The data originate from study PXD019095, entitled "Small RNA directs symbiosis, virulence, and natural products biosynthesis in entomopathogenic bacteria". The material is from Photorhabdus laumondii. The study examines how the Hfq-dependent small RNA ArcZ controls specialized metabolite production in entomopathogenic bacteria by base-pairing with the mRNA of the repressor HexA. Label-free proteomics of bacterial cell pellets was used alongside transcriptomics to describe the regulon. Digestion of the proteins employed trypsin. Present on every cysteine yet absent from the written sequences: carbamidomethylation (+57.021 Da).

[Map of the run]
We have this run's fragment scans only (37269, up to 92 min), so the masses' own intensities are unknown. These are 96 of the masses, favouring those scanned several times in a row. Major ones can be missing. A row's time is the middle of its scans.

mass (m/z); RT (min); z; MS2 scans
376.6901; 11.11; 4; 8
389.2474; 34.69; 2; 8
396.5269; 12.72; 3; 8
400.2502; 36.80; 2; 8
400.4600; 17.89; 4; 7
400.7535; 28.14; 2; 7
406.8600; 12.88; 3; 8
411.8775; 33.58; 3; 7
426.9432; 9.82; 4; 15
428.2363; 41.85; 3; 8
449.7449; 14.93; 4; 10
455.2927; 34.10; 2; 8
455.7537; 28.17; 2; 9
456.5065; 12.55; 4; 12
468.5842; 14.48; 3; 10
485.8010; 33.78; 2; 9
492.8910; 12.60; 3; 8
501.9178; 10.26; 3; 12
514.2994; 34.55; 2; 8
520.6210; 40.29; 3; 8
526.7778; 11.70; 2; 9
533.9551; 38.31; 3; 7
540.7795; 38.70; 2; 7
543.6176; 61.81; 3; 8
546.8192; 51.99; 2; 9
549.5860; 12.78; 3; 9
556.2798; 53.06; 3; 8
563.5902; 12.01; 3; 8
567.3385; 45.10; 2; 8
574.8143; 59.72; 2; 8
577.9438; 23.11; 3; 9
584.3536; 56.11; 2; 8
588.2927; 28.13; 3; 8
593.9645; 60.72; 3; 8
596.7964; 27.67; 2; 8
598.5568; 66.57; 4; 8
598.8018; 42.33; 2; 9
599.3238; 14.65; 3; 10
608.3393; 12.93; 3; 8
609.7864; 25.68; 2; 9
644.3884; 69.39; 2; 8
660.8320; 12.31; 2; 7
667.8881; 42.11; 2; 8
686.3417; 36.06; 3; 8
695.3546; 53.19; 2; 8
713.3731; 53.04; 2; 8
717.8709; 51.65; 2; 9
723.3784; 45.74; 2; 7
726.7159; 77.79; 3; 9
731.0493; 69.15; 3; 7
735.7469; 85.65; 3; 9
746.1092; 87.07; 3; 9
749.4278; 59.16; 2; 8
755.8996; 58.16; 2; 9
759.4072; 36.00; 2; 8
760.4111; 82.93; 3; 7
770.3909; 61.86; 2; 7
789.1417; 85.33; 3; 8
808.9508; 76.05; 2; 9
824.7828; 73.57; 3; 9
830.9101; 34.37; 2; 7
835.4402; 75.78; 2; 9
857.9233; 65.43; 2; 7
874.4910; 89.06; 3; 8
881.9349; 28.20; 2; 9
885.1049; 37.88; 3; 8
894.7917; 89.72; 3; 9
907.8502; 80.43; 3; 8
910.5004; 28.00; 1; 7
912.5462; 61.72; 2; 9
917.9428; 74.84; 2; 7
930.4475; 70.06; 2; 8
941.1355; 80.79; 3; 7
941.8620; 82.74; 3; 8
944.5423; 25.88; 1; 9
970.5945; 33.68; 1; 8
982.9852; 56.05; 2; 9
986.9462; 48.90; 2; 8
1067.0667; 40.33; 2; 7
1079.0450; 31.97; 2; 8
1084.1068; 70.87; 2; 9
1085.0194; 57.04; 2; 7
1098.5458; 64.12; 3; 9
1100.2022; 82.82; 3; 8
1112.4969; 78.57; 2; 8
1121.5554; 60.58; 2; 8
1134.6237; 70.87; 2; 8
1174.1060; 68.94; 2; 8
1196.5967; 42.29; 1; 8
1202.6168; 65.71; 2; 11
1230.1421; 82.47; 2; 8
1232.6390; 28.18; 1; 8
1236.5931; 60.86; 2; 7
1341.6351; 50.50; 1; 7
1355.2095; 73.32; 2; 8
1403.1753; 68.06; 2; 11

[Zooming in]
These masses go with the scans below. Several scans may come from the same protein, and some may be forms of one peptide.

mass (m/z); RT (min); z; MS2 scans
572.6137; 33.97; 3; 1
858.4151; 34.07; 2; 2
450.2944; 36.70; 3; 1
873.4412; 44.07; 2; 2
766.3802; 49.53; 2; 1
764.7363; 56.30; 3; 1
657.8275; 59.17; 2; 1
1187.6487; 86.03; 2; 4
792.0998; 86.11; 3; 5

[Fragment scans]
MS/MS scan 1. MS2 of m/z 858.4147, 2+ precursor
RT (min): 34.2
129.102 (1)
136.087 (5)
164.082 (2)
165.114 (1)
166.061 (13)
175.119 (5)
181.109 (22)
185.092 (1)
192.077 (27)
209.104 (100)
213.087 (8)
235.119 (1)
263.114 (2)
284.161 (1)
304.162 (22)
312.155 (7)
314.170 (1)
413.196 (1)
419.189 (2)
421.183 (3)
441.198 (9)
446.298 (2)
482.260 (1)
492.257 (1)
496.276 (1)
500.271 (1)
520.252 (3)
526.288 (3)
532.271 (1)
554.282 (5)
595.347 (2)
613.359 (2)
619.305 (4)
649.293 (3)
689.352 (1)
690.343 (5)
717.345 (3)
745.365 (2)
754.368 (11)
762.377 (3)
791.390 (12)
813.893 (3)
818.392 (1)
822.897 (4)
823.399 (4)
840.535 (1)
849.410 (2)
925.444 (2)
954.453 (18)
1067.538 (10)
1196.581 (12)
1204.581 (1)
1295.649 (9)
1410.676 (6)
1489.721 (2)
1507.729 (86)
Marked peaks: 175.119 is y1; 304.162 is y2; 419.189 is y3; 532.271 is y4; 619.305 is y5; 690.343 is y6; 791.390 is y7; 954.453 is y8; 1067.538 is y9; 1196.581 is y10; 1295.649 is y11; 1410.676 is y12; 1507.729 is y13; 754.368 is y13²⁺; 822.897 is y14²⁺; 209.104 is b2; 421.183 is b4; 520.252 is b5; 649.293 is b6; 762.377 is b7; 925.444 is b8; 1489.721 is y13-H2O; 745.365 is y13-H2O²⁺; 813.893 is y14-H2O²⁺; 181.109 is a2; 492.257 is a5; 849.410 is precursor-H2O²⁺; 185.092 is internal-PD-CO; 213.087 is internal-PD; 235.119 is internal-HP; 312.155 is internal-PDV; 441.198 is internal-PDVE; 554.282 is internal-PDVEL; 717.345 is internal-PDVELY; 823.399 is y14²⁺ isotope
Candidates, best first:
1) AHPDVELYTASIDER, very high, 99%
Source protein: Uracil phosphoribosyltransferase (upp, Q7N3F8)

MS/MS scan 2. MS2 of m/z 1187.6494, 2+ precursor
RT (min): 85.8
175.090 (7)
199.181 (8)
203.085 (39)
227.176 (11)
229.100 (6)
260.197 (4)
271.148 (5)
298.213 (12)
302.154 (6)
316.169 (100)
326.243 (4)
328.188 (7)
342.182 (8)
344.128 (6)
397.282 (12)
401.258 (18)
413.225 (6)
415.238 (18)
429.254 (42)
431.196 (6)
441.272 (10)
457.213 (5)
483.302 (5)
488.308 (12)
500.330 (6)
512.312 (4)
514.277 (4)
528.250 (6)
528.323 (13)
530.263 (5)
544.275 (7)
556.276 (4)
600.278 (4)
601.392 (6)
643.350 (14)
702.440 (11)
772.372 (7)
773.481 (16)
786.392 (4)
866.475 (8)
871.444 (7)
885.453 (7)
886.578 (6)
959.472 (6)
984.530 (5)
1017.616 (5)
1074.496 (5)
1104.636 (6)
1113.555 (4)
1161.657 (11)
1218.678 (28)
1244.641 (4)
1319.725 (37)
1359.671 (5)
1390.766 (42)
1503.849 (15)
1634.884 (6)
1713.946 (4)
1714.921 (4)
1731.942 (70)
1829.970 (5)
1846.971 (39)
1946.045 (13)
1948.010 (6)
Marked peaks: 260.197 is y2; 488.308 is y4; 601.392 is y5; 702.440 is y6; 773.481 is y7; 1104.636 is y10; 1161.657 is y11; 1218.678 is y12; 1319.725 is y13; 1390.766 is y14; 1503.849 is y15; 1634.884 is y16; 1731.942 is y17; 866.475 is y17²⁺; 1846.971 is y18; 1946.045 is y19; 203.085 is b2; 316.169 is b3; 429.254 is b4; 528.323 is b5; 643.350 is b6; 871.444 is b8; 984.530 is b9; 1713.946 is y17-H2O; 1714.921 is y17-NH3; 175.090 is a2; 401.258 is a4; 500.330 is a5; 199.181 is internal-LL-CO; 227.176 is internal-LL; 229.100 is internal-PM; 298.213 is internal-ALL; 326.243 is internal-LLV; 328.188 is internal-LVD; 342.182 is internal-PML; 344.128 is internal-DPM; 397.282 is internal-ALLV; 413.225 is internal-PMLA; 441.272 is internal-LLVD; 457.213 is internal-DPML; 514.277 is internal-PMLAT
Candidates, best first:
1) MALLVDPMLATGGSMIATIDLLK, very high, 99%
Source protein: Uracil phosphoribosyltransferase (upp, Q7N3F8)

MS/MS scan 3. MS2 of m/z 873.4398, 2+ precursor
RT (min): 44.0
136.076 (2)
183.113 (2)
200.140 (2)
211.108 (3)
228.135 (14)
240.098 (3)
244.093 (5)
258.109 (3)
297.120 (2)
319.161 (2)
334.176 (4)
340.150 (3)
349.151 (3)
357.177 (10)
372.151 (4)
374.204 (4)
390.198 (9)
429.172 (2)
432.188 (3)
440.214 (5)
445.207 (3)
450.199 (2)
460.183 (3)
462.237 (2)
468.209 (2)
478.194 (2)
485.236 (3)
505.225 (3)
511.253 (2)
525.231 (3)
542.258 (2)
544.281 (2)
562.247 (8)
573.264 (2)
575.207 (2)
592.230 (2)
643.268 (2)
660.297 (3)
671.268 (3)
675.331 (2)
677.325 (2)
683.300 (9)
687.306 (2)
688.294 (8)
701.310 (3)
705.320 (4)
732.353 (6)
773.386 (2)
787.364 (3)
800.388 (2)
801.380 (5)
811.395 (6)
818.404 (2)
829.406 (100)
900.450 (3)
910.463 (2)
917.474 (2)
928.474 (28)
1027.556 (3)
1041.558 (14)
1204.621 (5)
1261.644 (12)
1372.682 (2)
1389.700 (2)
Marked peaks: 319.161 is y3; 390.198 is y4; 505.225 is y5; 562.247 is y6; 675.331 is y7; 732.353 is y8; 829.406 is y9; 928.474 is y10; 1041.558 is y11; 1204.621 is y12; 1261.644 is y13; 1389.700 is y14; 228.135 is b2; 357.177 is b3; 485.236 is b4; 542.258 is b5; 705.320 is b6; 818.404 is b7; 917.474 is b8; 811.395 is y9-H2O; 910.463 is y10-H2O; 1372.682 is y14-NH3; 211.108 is b2-NH3; 340.150 is b3-NH3; 468.209 is b4-NH3; 525.231 is b5-NH3; 687.306 is b6-H2O; 688.294 is b6-NH3; 800.388 is b7-H2O; 801.380 is b7-NH3; 900.450 is b8-NH3; 200.140 is a2; 677.325 is a6; 240.098 is internal-EQ-H2O; 244.093 is internal-NE; 258.109 is internal-EQ; 334.176 is internal-GYI; 349.151 is internal-QGY; 372.151 is internal-NEQ; 429.172 is internal-NEQG; 440.214 is internal-PGLGD; 462.237 is internal-QGYI; 478.194 is internal-EQGY; 511.253 is internal-PGLGDA; 136.076 is Imm-Y
Candidates, best first:
1) LNEQGYIVPGLGDAGDK, very high, 99%
Source protein: Uracil phosphoribosyltransferase (upp, Q7N3F8)

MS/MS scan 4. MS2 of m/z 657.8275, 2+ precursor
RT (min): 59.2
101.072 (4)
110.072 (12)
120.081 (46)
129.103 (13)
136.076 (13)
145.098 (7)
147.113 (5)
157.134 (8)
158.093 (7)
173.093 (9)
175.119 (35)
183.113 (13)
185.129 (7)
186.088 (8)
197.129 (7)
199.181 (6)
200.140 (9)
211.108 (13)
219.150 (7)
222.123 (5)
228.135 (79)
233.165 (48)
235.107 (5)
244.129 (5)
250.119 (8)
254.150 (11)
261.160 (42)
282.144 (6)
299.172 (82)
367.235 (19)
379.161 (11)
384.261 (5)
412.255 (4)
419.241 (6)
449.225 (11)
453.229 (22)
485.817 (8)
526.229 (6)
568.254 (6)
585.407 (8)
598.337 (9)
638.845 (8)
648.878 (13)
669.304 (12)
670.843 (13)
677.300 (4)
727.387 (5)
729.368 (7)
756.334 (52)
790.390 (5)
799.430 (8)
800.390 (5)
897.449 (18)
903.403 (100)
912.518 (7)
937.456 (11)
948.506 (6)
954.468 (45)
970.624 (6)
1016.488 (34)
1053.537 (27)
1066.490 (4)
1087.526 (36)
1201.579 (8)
Marked peaks: 175.119 is y1; 453.229 is y3; 568.254 is y4; 669.304 is y5; 756.334 is y6; 903.403 is y7; 1016.488 is y8; 1087.526 is y9; 1201.579 is y10; 228.135 is b2; 299.172 is b3; 412.255 is b4; 158.093 is y1-NH3; 211.108 is b2-NH3; 282.144 is b3-NH3; 200.140 is a2; 384.261 is a4; 157.134 is internal-AL-CO; 185.129 is internal-AL; 186.088 is internal-NA; 233.165 is internal-LF-CO; 235.107 is internal-FS; 261.160 is internal-LF; 120.081 is Imm-F
Candidates, best first:
1) LNALFSTDFMR, very high, 99%
Source protein: Photorhabdus luminescens subsp. laumondii TTO1 complete genome segment 14/17 (plu3970, Q7N0C1)

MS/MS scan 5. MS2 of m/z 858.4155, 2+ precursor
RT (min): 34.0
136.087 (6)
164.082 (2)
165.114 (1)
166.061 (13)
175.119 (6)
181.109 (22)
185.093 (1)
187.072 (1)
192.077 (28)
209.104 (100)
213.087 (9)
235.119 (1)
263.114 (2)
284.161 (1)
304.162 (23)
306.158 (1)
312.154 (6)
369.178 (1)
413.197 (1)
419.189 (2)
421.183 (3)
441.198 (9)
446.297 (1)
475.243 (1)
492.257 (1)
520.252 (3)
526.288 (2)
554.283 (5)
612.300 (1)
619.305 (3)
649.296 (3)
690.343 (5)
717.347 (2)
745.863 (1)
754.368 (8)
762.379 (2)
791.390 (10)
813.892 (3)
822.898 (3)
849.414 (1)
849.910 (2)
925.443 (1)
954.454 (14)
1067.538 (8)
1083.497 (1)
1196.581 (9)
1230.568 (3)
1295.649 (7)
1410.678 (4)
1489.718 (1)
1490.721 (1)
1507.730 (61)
The same precursor as scan 1 and at about the same time. The peaks in common include that scan's y8, y9, y10, y11, y12, y13, y13²⁺ and y14²⁺.
Marked peaks: 175.119 is y1; 304.162 is y2; 419.189 is y3; 619.305 is y5; 690.343 is y6; 791.390 is y7; 954.454 is y8; 1067.538 is y9; 1196.581 is y10; 1295.649 is y11; 1410.678 is y12; 1507.730 is y13; 754.368 is y13²⁺; 822.898 is y14²⁺; 209.104 is b2; 306.158 is b3; 421.183 is b4; 520.252 is b5; 649.296 is b6; 762.379 is b7; 925.443 is b8; 1489.718 is y13-H2O; 813.892 is y14-H2O²⁺; 181.109 is a2; 492.257 is a5; 849.414 is precursor-H2O²⁺; 849.910 is precursor-NH3²⁺; 185.093 is internal-PD-CO; 213.087 is internal-PD; 235.119 is internal-HP; 312.154 is internal-PDV; 441.198 is internal-PDVE; 554.283 is internal-PDVEL; 717.347 is internal-PDVELY; 1490.721 is y13-H2O isotope
Candidates, best first:
1) AHPDVELYTASIDER, very high, 99%
Source protein: Uracil phosphoribosyltransferase (upp, Q7N3F8)

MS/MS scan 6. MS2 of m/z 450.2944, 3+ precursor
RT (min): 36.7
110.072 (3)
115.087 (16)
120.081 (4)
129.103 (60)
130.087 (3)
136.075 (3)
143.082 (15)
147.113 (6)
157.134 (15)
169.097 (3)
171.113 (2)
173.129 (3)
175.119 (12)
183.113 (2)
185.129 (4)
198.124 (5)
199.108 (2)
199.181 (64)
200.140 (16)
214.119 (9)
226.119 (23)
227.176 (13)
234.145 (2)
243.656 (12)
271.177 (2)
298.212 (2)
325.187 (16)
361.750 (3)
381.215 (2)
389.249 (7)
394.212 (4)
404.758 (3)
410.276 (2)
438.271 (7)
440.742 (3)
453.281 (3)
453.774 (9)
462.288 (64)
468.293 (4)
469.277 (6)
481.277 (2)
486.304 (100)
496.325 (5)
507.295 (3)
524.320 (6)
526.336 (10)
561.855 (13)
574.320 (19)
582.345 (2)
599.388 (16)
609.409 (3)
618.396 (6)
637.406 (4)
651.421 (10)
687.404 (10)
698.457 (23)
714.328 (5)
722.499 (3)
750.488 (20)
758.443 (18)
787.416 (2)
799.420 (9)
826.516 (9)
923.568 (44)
Marked peaks: 175.119 is y1; 389.249 is y3; 486.304 is y4; 243.656 is y4²⁺; 599.388 is y5; 698.457 is y6; 826.516 is y7; 923.568 is y8; 462.288 is y8²⁺; 526.336 is y9²⁺; 561.855 is y10²⁺; 618.396 is y11²⁺; 227.176 is b2; 298.212 is b3; 651.421 is b6; 750.488 is b7; 271.177 is y2-NH3; 468.293 is y4-H2O; 469.277 is y4-NH3; 404.758 is y7-H2O²⁺; 453.281 is y8-H2O²⁺; 453.774 is y8-NH3²⁺; 199.181 is a2; 722.499 is a7; 157.134 is internal-IA-CO; 171.113 is internal-PT-CO; 185.129 is internal-IA; 198.124 is internal-PQ-CO; 199.108 is internal-PT; 200.140 is internal-AK; 226.119 is internal-PQ; 325.187 is internal-PQV; 410.276 is internal-IAKP; 438.271 is internal-PQVI
Candidates, best first:
1) LIAKPQVIPTIR, very high, 99%
Source protein: Photorhabdus luminescens subsp. laumondii TTO1 complete genome segment 14/17 (plu3970, Q7N0C1)

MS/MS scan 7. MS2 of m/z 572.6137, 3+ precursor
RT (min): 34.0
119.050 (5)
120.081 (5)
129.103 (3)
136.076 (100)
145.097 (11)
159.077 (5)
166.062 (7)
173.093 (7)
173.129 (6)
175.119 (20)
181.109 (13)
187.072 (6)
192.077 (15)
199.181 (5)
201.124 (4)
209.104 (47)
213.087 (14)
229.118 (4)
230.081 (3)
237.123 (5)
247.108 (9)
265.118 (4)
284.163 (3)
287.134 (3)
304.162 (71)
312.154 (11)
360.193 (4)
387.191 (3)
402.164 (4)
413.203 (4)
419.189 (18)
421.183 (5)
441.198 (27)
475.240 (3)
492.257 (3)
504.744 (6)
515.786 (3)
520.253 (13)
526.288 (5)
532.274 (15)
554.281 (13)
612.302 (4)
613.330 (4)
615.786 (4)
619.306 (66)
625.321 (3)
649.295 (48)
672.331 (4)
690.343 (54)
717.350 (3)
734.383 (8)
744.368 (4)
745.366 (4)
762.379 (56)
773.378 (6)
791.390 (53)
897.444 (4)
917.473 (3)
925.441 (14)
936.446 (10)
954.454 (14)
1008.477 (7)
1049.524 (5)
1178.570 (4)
The same neutral mass as scan 5, in a different charge state and at about the same time. The peaks in common include scan 5's b8, y1, y2, y3, y5, y6, y7 and y8.
Marked peaks: 175.119 is y1; 304.162 is y2; 419.189 is y3; 532.274 is y4; 619.306 is y5; 690.343 is y6; 791.390 is y7; 954.454 is y8; 209.104 is b2; 421.183 is b4; 520.253 is b5; 649.295 is b6; 762.379 is b7; 925.441 is b8; 287.134 is y2-NH3; 402.164 is y3-NH3; 672.331 is y6-H2O; 773.378 is y7-H2O; 387.191 is y7-H2O²⁺; 936.446 is y8-H2O; 1049.524 is y9-H2O; 1178.570 is y10-H2O; 745.366 is y13-H2O²⁺; 744.368 is b7-H2O; 1008.477 is b9-H2O; 504.744 is b9-H2O²⁺; 181.109 is a2; 492.257 is a5; 734.383 is a7; 897.444 is a8; 145.097 is internal-TA-CO; 159.077 is internal-AS; 173.093 is internal-TA; 173.129 is internal-SI-CO; 201.124 is internal-SI; 213.087 is internal-PD; 229.118 is internal-VE; 237.123 is internal-YT-CO; 247.108 is internal-YT-H2O; 265.118 is internal-YT; 312.154 is internal-PDV; 441.198 is internal-PDVE; 554.281 is internal-PDVEL; 717.350 is internal-PDVELY; 136.076 is Imm-Y
Candidates, best first:
1) AHPDVELYTASIDER, very high, 99%
Source protein: Uracil phosphoribosyltransferase (upp, Q7N3F8)

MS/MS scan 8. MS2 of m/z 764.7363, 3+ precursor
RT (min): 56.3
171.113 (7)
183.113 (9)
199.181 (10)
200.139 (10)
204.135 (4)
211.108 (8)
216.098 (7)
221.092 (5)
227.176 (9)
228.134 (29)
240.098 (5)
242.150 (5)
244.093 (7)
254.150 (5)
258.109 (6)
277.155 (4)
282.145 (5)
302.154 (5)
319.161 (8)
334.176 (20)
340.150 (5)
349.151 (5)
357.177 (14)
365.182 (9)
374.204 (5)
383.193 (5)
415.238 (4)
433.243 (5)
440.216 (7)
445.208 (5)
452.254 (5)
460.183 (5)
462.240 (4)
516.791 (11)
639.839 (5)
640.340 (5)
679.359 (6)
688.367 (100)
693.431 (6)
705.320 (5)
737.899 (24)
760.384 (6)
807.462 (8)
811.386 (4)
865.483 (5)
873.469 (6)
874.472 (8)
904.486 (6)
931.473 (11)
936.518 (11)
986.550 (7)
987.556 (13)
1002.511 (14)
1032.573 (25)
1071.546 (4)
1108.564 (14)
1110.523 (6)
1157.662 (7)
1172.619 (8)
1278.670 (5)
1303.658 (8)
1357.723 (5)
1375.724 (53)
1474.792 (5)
Relative to scan 3, this peptide measures about 546.32 Da heavier. Shared peaks include scan 3's b2, b3 and b6. Shifted by that mass: that scan's y3 to 865.483 (y8 here), y4 to 936.518 (y9 here), y6 to 1108.564 (y11 here), y8 to 1278.670 (y13 here), y9 to 1375.724 (y14 here).
Marked peaks: 452.254 is y4; 693.431 is y6; 865.483 is y8; 433.243 is y8²⁺; 936.518 is y9; 1108.564 is y11; 1278.670 is y13; 639.839 is y13²⁺; 1375.724 is y14; 688.367 is y14²⁺; 1474.792 is y15; 737.899 is y15²⁺; 904.486 is y18²⁺; 228.134 is b2; 357.177 is b3; 705.320 is b6; 1071.546 is b10; 1357.723 is y14-H2O; 679.359 is y14-H2O²⁺; 211.108 is b2-NH3; 340.150 is b3-NH3; 200.139 is a2; 216.098 is internal-NE-CO; 221.092 is internal-GY; 240.098 is internal-EQ-H2O; 244.093 is internal-NE; 254.150 is internal-VPG; 258.109 is internal-EQ; 277.155 is internal-YI; 334.176 is internal-GYI; 349.151 is internal-QGY; 440.216 is internal-PGLGD; 462.240 is internal-QGYI; 640.340 is y13²⁺ isotope
Candidates, best first:
1) LNEQGYIVPGLGDAGDKIFGTK, very high, 99%
Source protein: Uracil phosphoribosyltransferase (upp, Q7N3F8)
Probably mixed in: VAAEGIILAEVAADGK (2+, m/z 763.93): 171.113 is b2; 204.135 is y2; 242.150 is b3; 319.161 is y3; 760.384 is y8; 873.469 is y9; 986.550 is y10

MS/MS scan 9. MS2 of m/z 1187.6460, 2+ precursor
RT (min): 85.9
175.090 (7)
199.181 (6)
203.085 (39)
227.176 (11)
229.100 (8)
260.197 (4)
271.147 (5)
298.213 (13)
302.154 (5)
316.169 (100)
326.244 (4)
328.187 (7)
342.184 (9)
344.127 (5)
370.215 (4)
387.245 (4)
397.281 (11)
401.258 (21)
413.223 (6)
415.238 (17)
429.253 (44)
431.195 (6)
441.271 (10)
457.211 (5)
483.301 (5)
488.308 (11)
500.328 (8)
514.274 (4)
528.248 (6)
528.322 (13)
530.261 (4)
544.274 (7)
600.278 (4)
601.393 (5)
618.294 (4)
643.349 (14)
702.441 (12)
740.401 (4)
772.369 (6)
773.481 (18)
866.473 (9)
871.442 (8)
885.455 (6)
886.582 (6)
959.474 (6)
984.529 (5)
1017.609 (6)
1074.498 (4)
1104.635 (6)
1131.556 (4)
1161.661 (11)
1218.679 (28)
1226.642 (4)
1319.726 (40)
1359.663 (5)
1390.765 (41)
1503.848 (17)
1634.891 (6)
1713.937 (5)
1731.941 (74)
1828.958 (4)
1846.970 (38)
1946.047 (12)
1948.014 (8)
Same precursor as scan 2 and at about the same time. Recurring here: scan 2's y13, y14, y15, y16, y17, y17²⁺, y18 and y19.
Marked peaks: 260.197 is y2; 488.308 is y4; 601.393 is y5; 702.441 is y6; 773.481 is y7; 1017.609 is y9; 1104.635 is y10; 1161.661 is y11; 1218.679 is y12; 1319.726 is y13; 1390.765 is y14; 1503.848 is y15; 1634.891 is y16; 1731.941 is y17; 866.473 is y17²⁺; 1846.970 is y18; 1946.047 is y19; 203.085 is b2; 316.169 is b3; 429.253 is b4; 528.322 is b5; 643.349 is b6; 740.401 is b7; 871.442 is b8; 984.529 is b9; 1713.937 is y17-H2O; 1828.958 is y18-H2O; 175.090 is a2; 401.258 is a4; 500.328 is a5; 199.181 is internal-LL-CO; 227.176 is internal-LL; 229.100 is internal-PM; 298.213 is internal-ALL; 326.244 is internal-LLV; 328.187 is internal-LVD; 342.184 is internal-PML; 344.127 is internal-DPM; 397.281 is internal-ALLV; 413.223 is internal-PMLA; 441.271 is internal-LLVD; 457.211 is internal-DPML; 514.274 is internal-PMLAT
Candidates, best first:
1) MALLVDPMLATGGSMIATIDLLK, very high, 99%
Source protein: Uracil phosphoribosyltransferase (upp, Q7N3F8)

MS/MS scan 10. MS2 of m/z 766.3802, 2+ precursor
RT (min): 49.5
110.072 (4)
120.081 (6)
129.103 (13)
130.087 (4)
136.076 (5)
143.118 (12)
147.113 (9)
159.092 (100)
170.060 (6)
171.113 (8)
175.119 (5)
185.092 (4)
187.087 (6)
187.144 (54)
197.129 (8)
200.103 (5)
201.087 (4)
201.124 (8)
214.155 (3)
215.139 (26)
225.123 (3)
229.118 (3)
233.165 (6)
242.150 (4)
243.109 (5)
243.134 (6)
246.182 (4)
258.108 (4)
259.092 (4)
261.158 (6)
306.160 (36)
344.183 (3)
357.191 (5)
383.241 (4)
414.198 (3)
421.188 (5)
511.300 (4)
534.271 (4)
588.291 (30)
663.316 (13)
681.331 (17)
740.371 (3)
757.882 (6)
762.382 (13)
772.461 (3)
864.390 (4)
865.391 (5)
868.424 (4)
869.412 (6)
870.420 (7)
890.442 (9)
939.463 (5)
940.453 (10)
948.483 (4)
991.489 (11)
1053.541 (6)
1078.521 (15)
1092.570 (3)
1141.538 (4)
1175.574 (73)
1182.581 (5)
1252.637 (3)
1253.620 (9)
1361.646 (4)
Marked peaks: 175.119 is y1; 306.160 is y2; 421.188 is y3; 534.271 is y4; 663.316 is y5; 762.382 is y6; 890.442 is y7; 991.489 is y8; 1078.521 is y9; 1175.574 is y10; 588.291 is y10²⁺; 1361.646 is y11; 681.331 is y11²⁺; 171.113 is b2; 357.191 is b3; 143.118 is a2; 185.092 is internal-PS; 201.124 is internal-VE-CO; 215.139 is internal-EI-CO; 225.123 is internal-EI-H2O; 229.118 is internal-VE; 243.134 is internal-EI; 414.198 is internal-PSTQ; 159.092 is Imm-W
Candidates, best first:
1) AVWPSTQVEIDMR, very high, 99%
Source protein: Photorhabdus luminescens subsp. laumondii TTO1 complete genome segment 14/17 (plu3970, Q7N0C1)

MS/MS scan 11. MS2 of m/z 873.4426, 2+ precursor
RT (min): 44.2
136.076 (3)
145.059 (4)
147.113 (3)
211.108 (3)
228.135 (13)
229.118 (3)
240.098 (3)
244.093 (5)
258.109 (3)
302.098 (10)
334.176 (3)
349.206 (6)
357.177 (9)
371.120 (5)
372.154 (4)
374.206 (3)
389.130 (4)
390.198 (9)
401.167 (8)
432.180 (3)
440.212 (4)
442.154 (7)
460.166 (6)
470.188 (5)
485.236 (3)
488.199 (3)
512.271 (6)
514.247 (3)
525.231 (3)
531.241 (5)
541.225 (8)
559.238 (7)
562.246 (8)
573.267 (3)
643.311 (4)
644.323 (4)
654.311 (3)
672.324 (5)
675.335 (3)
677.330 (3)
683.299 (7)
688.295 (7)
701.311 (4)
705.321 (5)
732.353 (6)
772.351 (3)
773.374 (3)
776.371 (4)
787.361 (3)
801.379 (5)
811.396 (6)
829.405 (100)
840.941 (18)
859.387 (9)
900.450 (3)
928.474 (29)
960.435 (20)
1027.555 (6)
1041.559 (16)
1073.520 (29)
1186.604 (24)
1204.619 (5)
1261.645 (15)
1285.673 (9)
The same precursor as scan 3 and at about the same time. The peaks in common include scan 3's y6, y7, y8, y9, y10, y11, y12 and y13.
Marked peaks: 147.113 is y1; 390.198 is y4; 562.246 is y6; 675.335 is y7; 732.353 is y8; 829.405 is y9; 928.474 is y10; 1041.559 is y11; 1204.619 is y12; 1261.645 is y13; 228.135 is b2; 357.177 is b3; 485.236 is b4; 705.321 is b6; 488.199 is y5-NH3; 811.396 is y9-H2O; 1186.604 is y12-H2O; 211.108 is b2-NH3; 525.231 is b5-NH3; 688.295 is b6-NH3; 801.379 is b7-NH3; 900.450 is b8-NH3; 677.330 is a6; 240.098 is internal-EQ-H2O; 244.093 is internal-NE; 258.109 is internal-EQ; 334.176 is internal-GYI; 372.154 is internal-NEQ; 440.212 is internal-PGLGD; 136.076 is Imm-Y
Candidates, best first:
1) LNEQGYIVPGLGDAGDK, very high, 99%
Source protein: Uracil phosphoribosyltransferase (upp, Q7N3F8)

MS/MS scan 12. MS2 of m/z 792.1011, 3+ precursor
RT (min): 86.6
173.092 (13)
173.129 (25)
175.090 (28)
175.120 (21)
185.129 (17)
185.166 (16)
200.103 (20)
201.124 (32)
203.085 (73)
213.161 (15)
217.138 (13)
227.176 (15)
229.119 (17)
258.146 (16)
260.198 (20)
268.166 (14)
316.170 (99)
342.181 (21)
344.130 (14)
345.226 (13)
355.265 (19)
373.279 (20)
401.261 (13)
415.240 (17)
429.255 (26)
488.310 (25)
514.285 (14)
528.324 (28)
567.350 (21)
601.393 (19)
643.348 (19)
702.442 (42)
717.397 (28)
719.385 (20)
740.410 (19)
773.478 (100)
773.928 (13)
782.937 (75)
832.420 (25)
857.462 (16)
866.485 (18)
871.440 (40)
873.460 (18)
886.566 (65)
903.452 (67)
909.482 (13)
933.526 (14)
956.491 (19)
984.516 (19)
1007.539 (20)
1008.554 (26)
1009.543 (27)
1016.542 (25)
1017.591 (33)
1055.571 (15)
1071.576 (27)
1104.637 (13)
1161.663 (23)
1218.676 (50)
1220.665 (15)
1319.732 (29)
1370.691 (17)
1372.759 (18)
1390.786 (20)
The same neutral mass as scan 2, at another charge. Shared peaks include that scan's y6, y7, y10, y11, y12, y13, y14 and y17²⁺.
Marked peaks: 260.198 is y2; 373.279 is y3; 488.310 is y4; 601.393 is y5; 702.442 is y6; 773.478 is y7; 886.566 is y8; 1017.591 is y9; 1104.637 is y10; 1161.663 is y11; 1218.676 is y12; 1319.732 is y13; 1390.786 is y14; 866.485 is y17²⁺; 203.085 is b2; 316.170 is b3; 429.255 is b4; 528.324 is b5; 643.348 is b6; 740.410 is b7; 871.440 is b8; 984.516 is b9; 1055.571 is b10; 1372.759 is y14-H2O; 857.462 is y17-H2O²⁺; 175.090 is a2; 401.261 is a4; 173.092 is internal-AT; 185.129 is internal-AL; 185.166 is internal-LV-CO; 201.124 is internal-ID-CO; 213.161 is internal-LV; 227.176 is internal-LL; 229.119 is internal-ID; 342.181 is internal-PML; 344.130 is internal-DPM
Candidates, best first:
1) MALLVDPMLATGGSMIATIDLLK, very high, 99%
Source protein: Uracil phosphoribosyltransferase (upp, Q7N3F8)

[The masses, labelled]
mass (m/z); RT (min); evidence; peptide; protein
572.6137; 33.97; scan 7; AHPDVELYTASIDER; upp
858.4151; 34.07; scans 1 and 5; AHPDVELYTASIDER; upp
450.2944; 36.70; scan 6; LIAKPQVIPTIR; Photorhabdus luminescens subsp. laumondii TTO1 complete genome segment 14/17 (Q7N0C1)
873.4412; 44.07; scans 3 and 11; LNEQGYIVPGLGDAGDK; upp
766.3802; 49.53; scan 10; AVWPSTQVEIDMR; Photorhabdus luminescens subsp. laumondii TTO1 complete genome segment 14/17 (Q7N0C1)
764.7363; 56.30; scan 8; LNEQGYIVPGLGDAGDKIFGTK; upp
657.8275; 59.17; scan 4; LNALFSTDFMR; Photorhabdus luminescens subsp. laumondii TTO1 complete genome segment 14/17 (Q7N0C1)
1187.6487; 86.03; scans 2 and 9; MALLVDPMLATGGSMIATIDLLK; upp
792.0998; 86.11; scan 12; MALLVDPMLATGGSMIATIDLLK; upp

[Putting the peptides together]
- Scans 1, 2, 3, 5, 7, 8, 9, 11 and 12: 4 peptides of Uracil phosphoribosyltransferase (upp, Q7N3F8). These scans cover residues 125-147 and 172-208 of its 208 residues.
- Scans 4, 6 and 10: 3 peptides of Photorhabdus luminescens subsp. laumondii TTO1 complete genome segment 14/17 (plu3970, Q7N0C1). These scans cover residues 9-20, 116-126 and 205-217 of its 312 residues.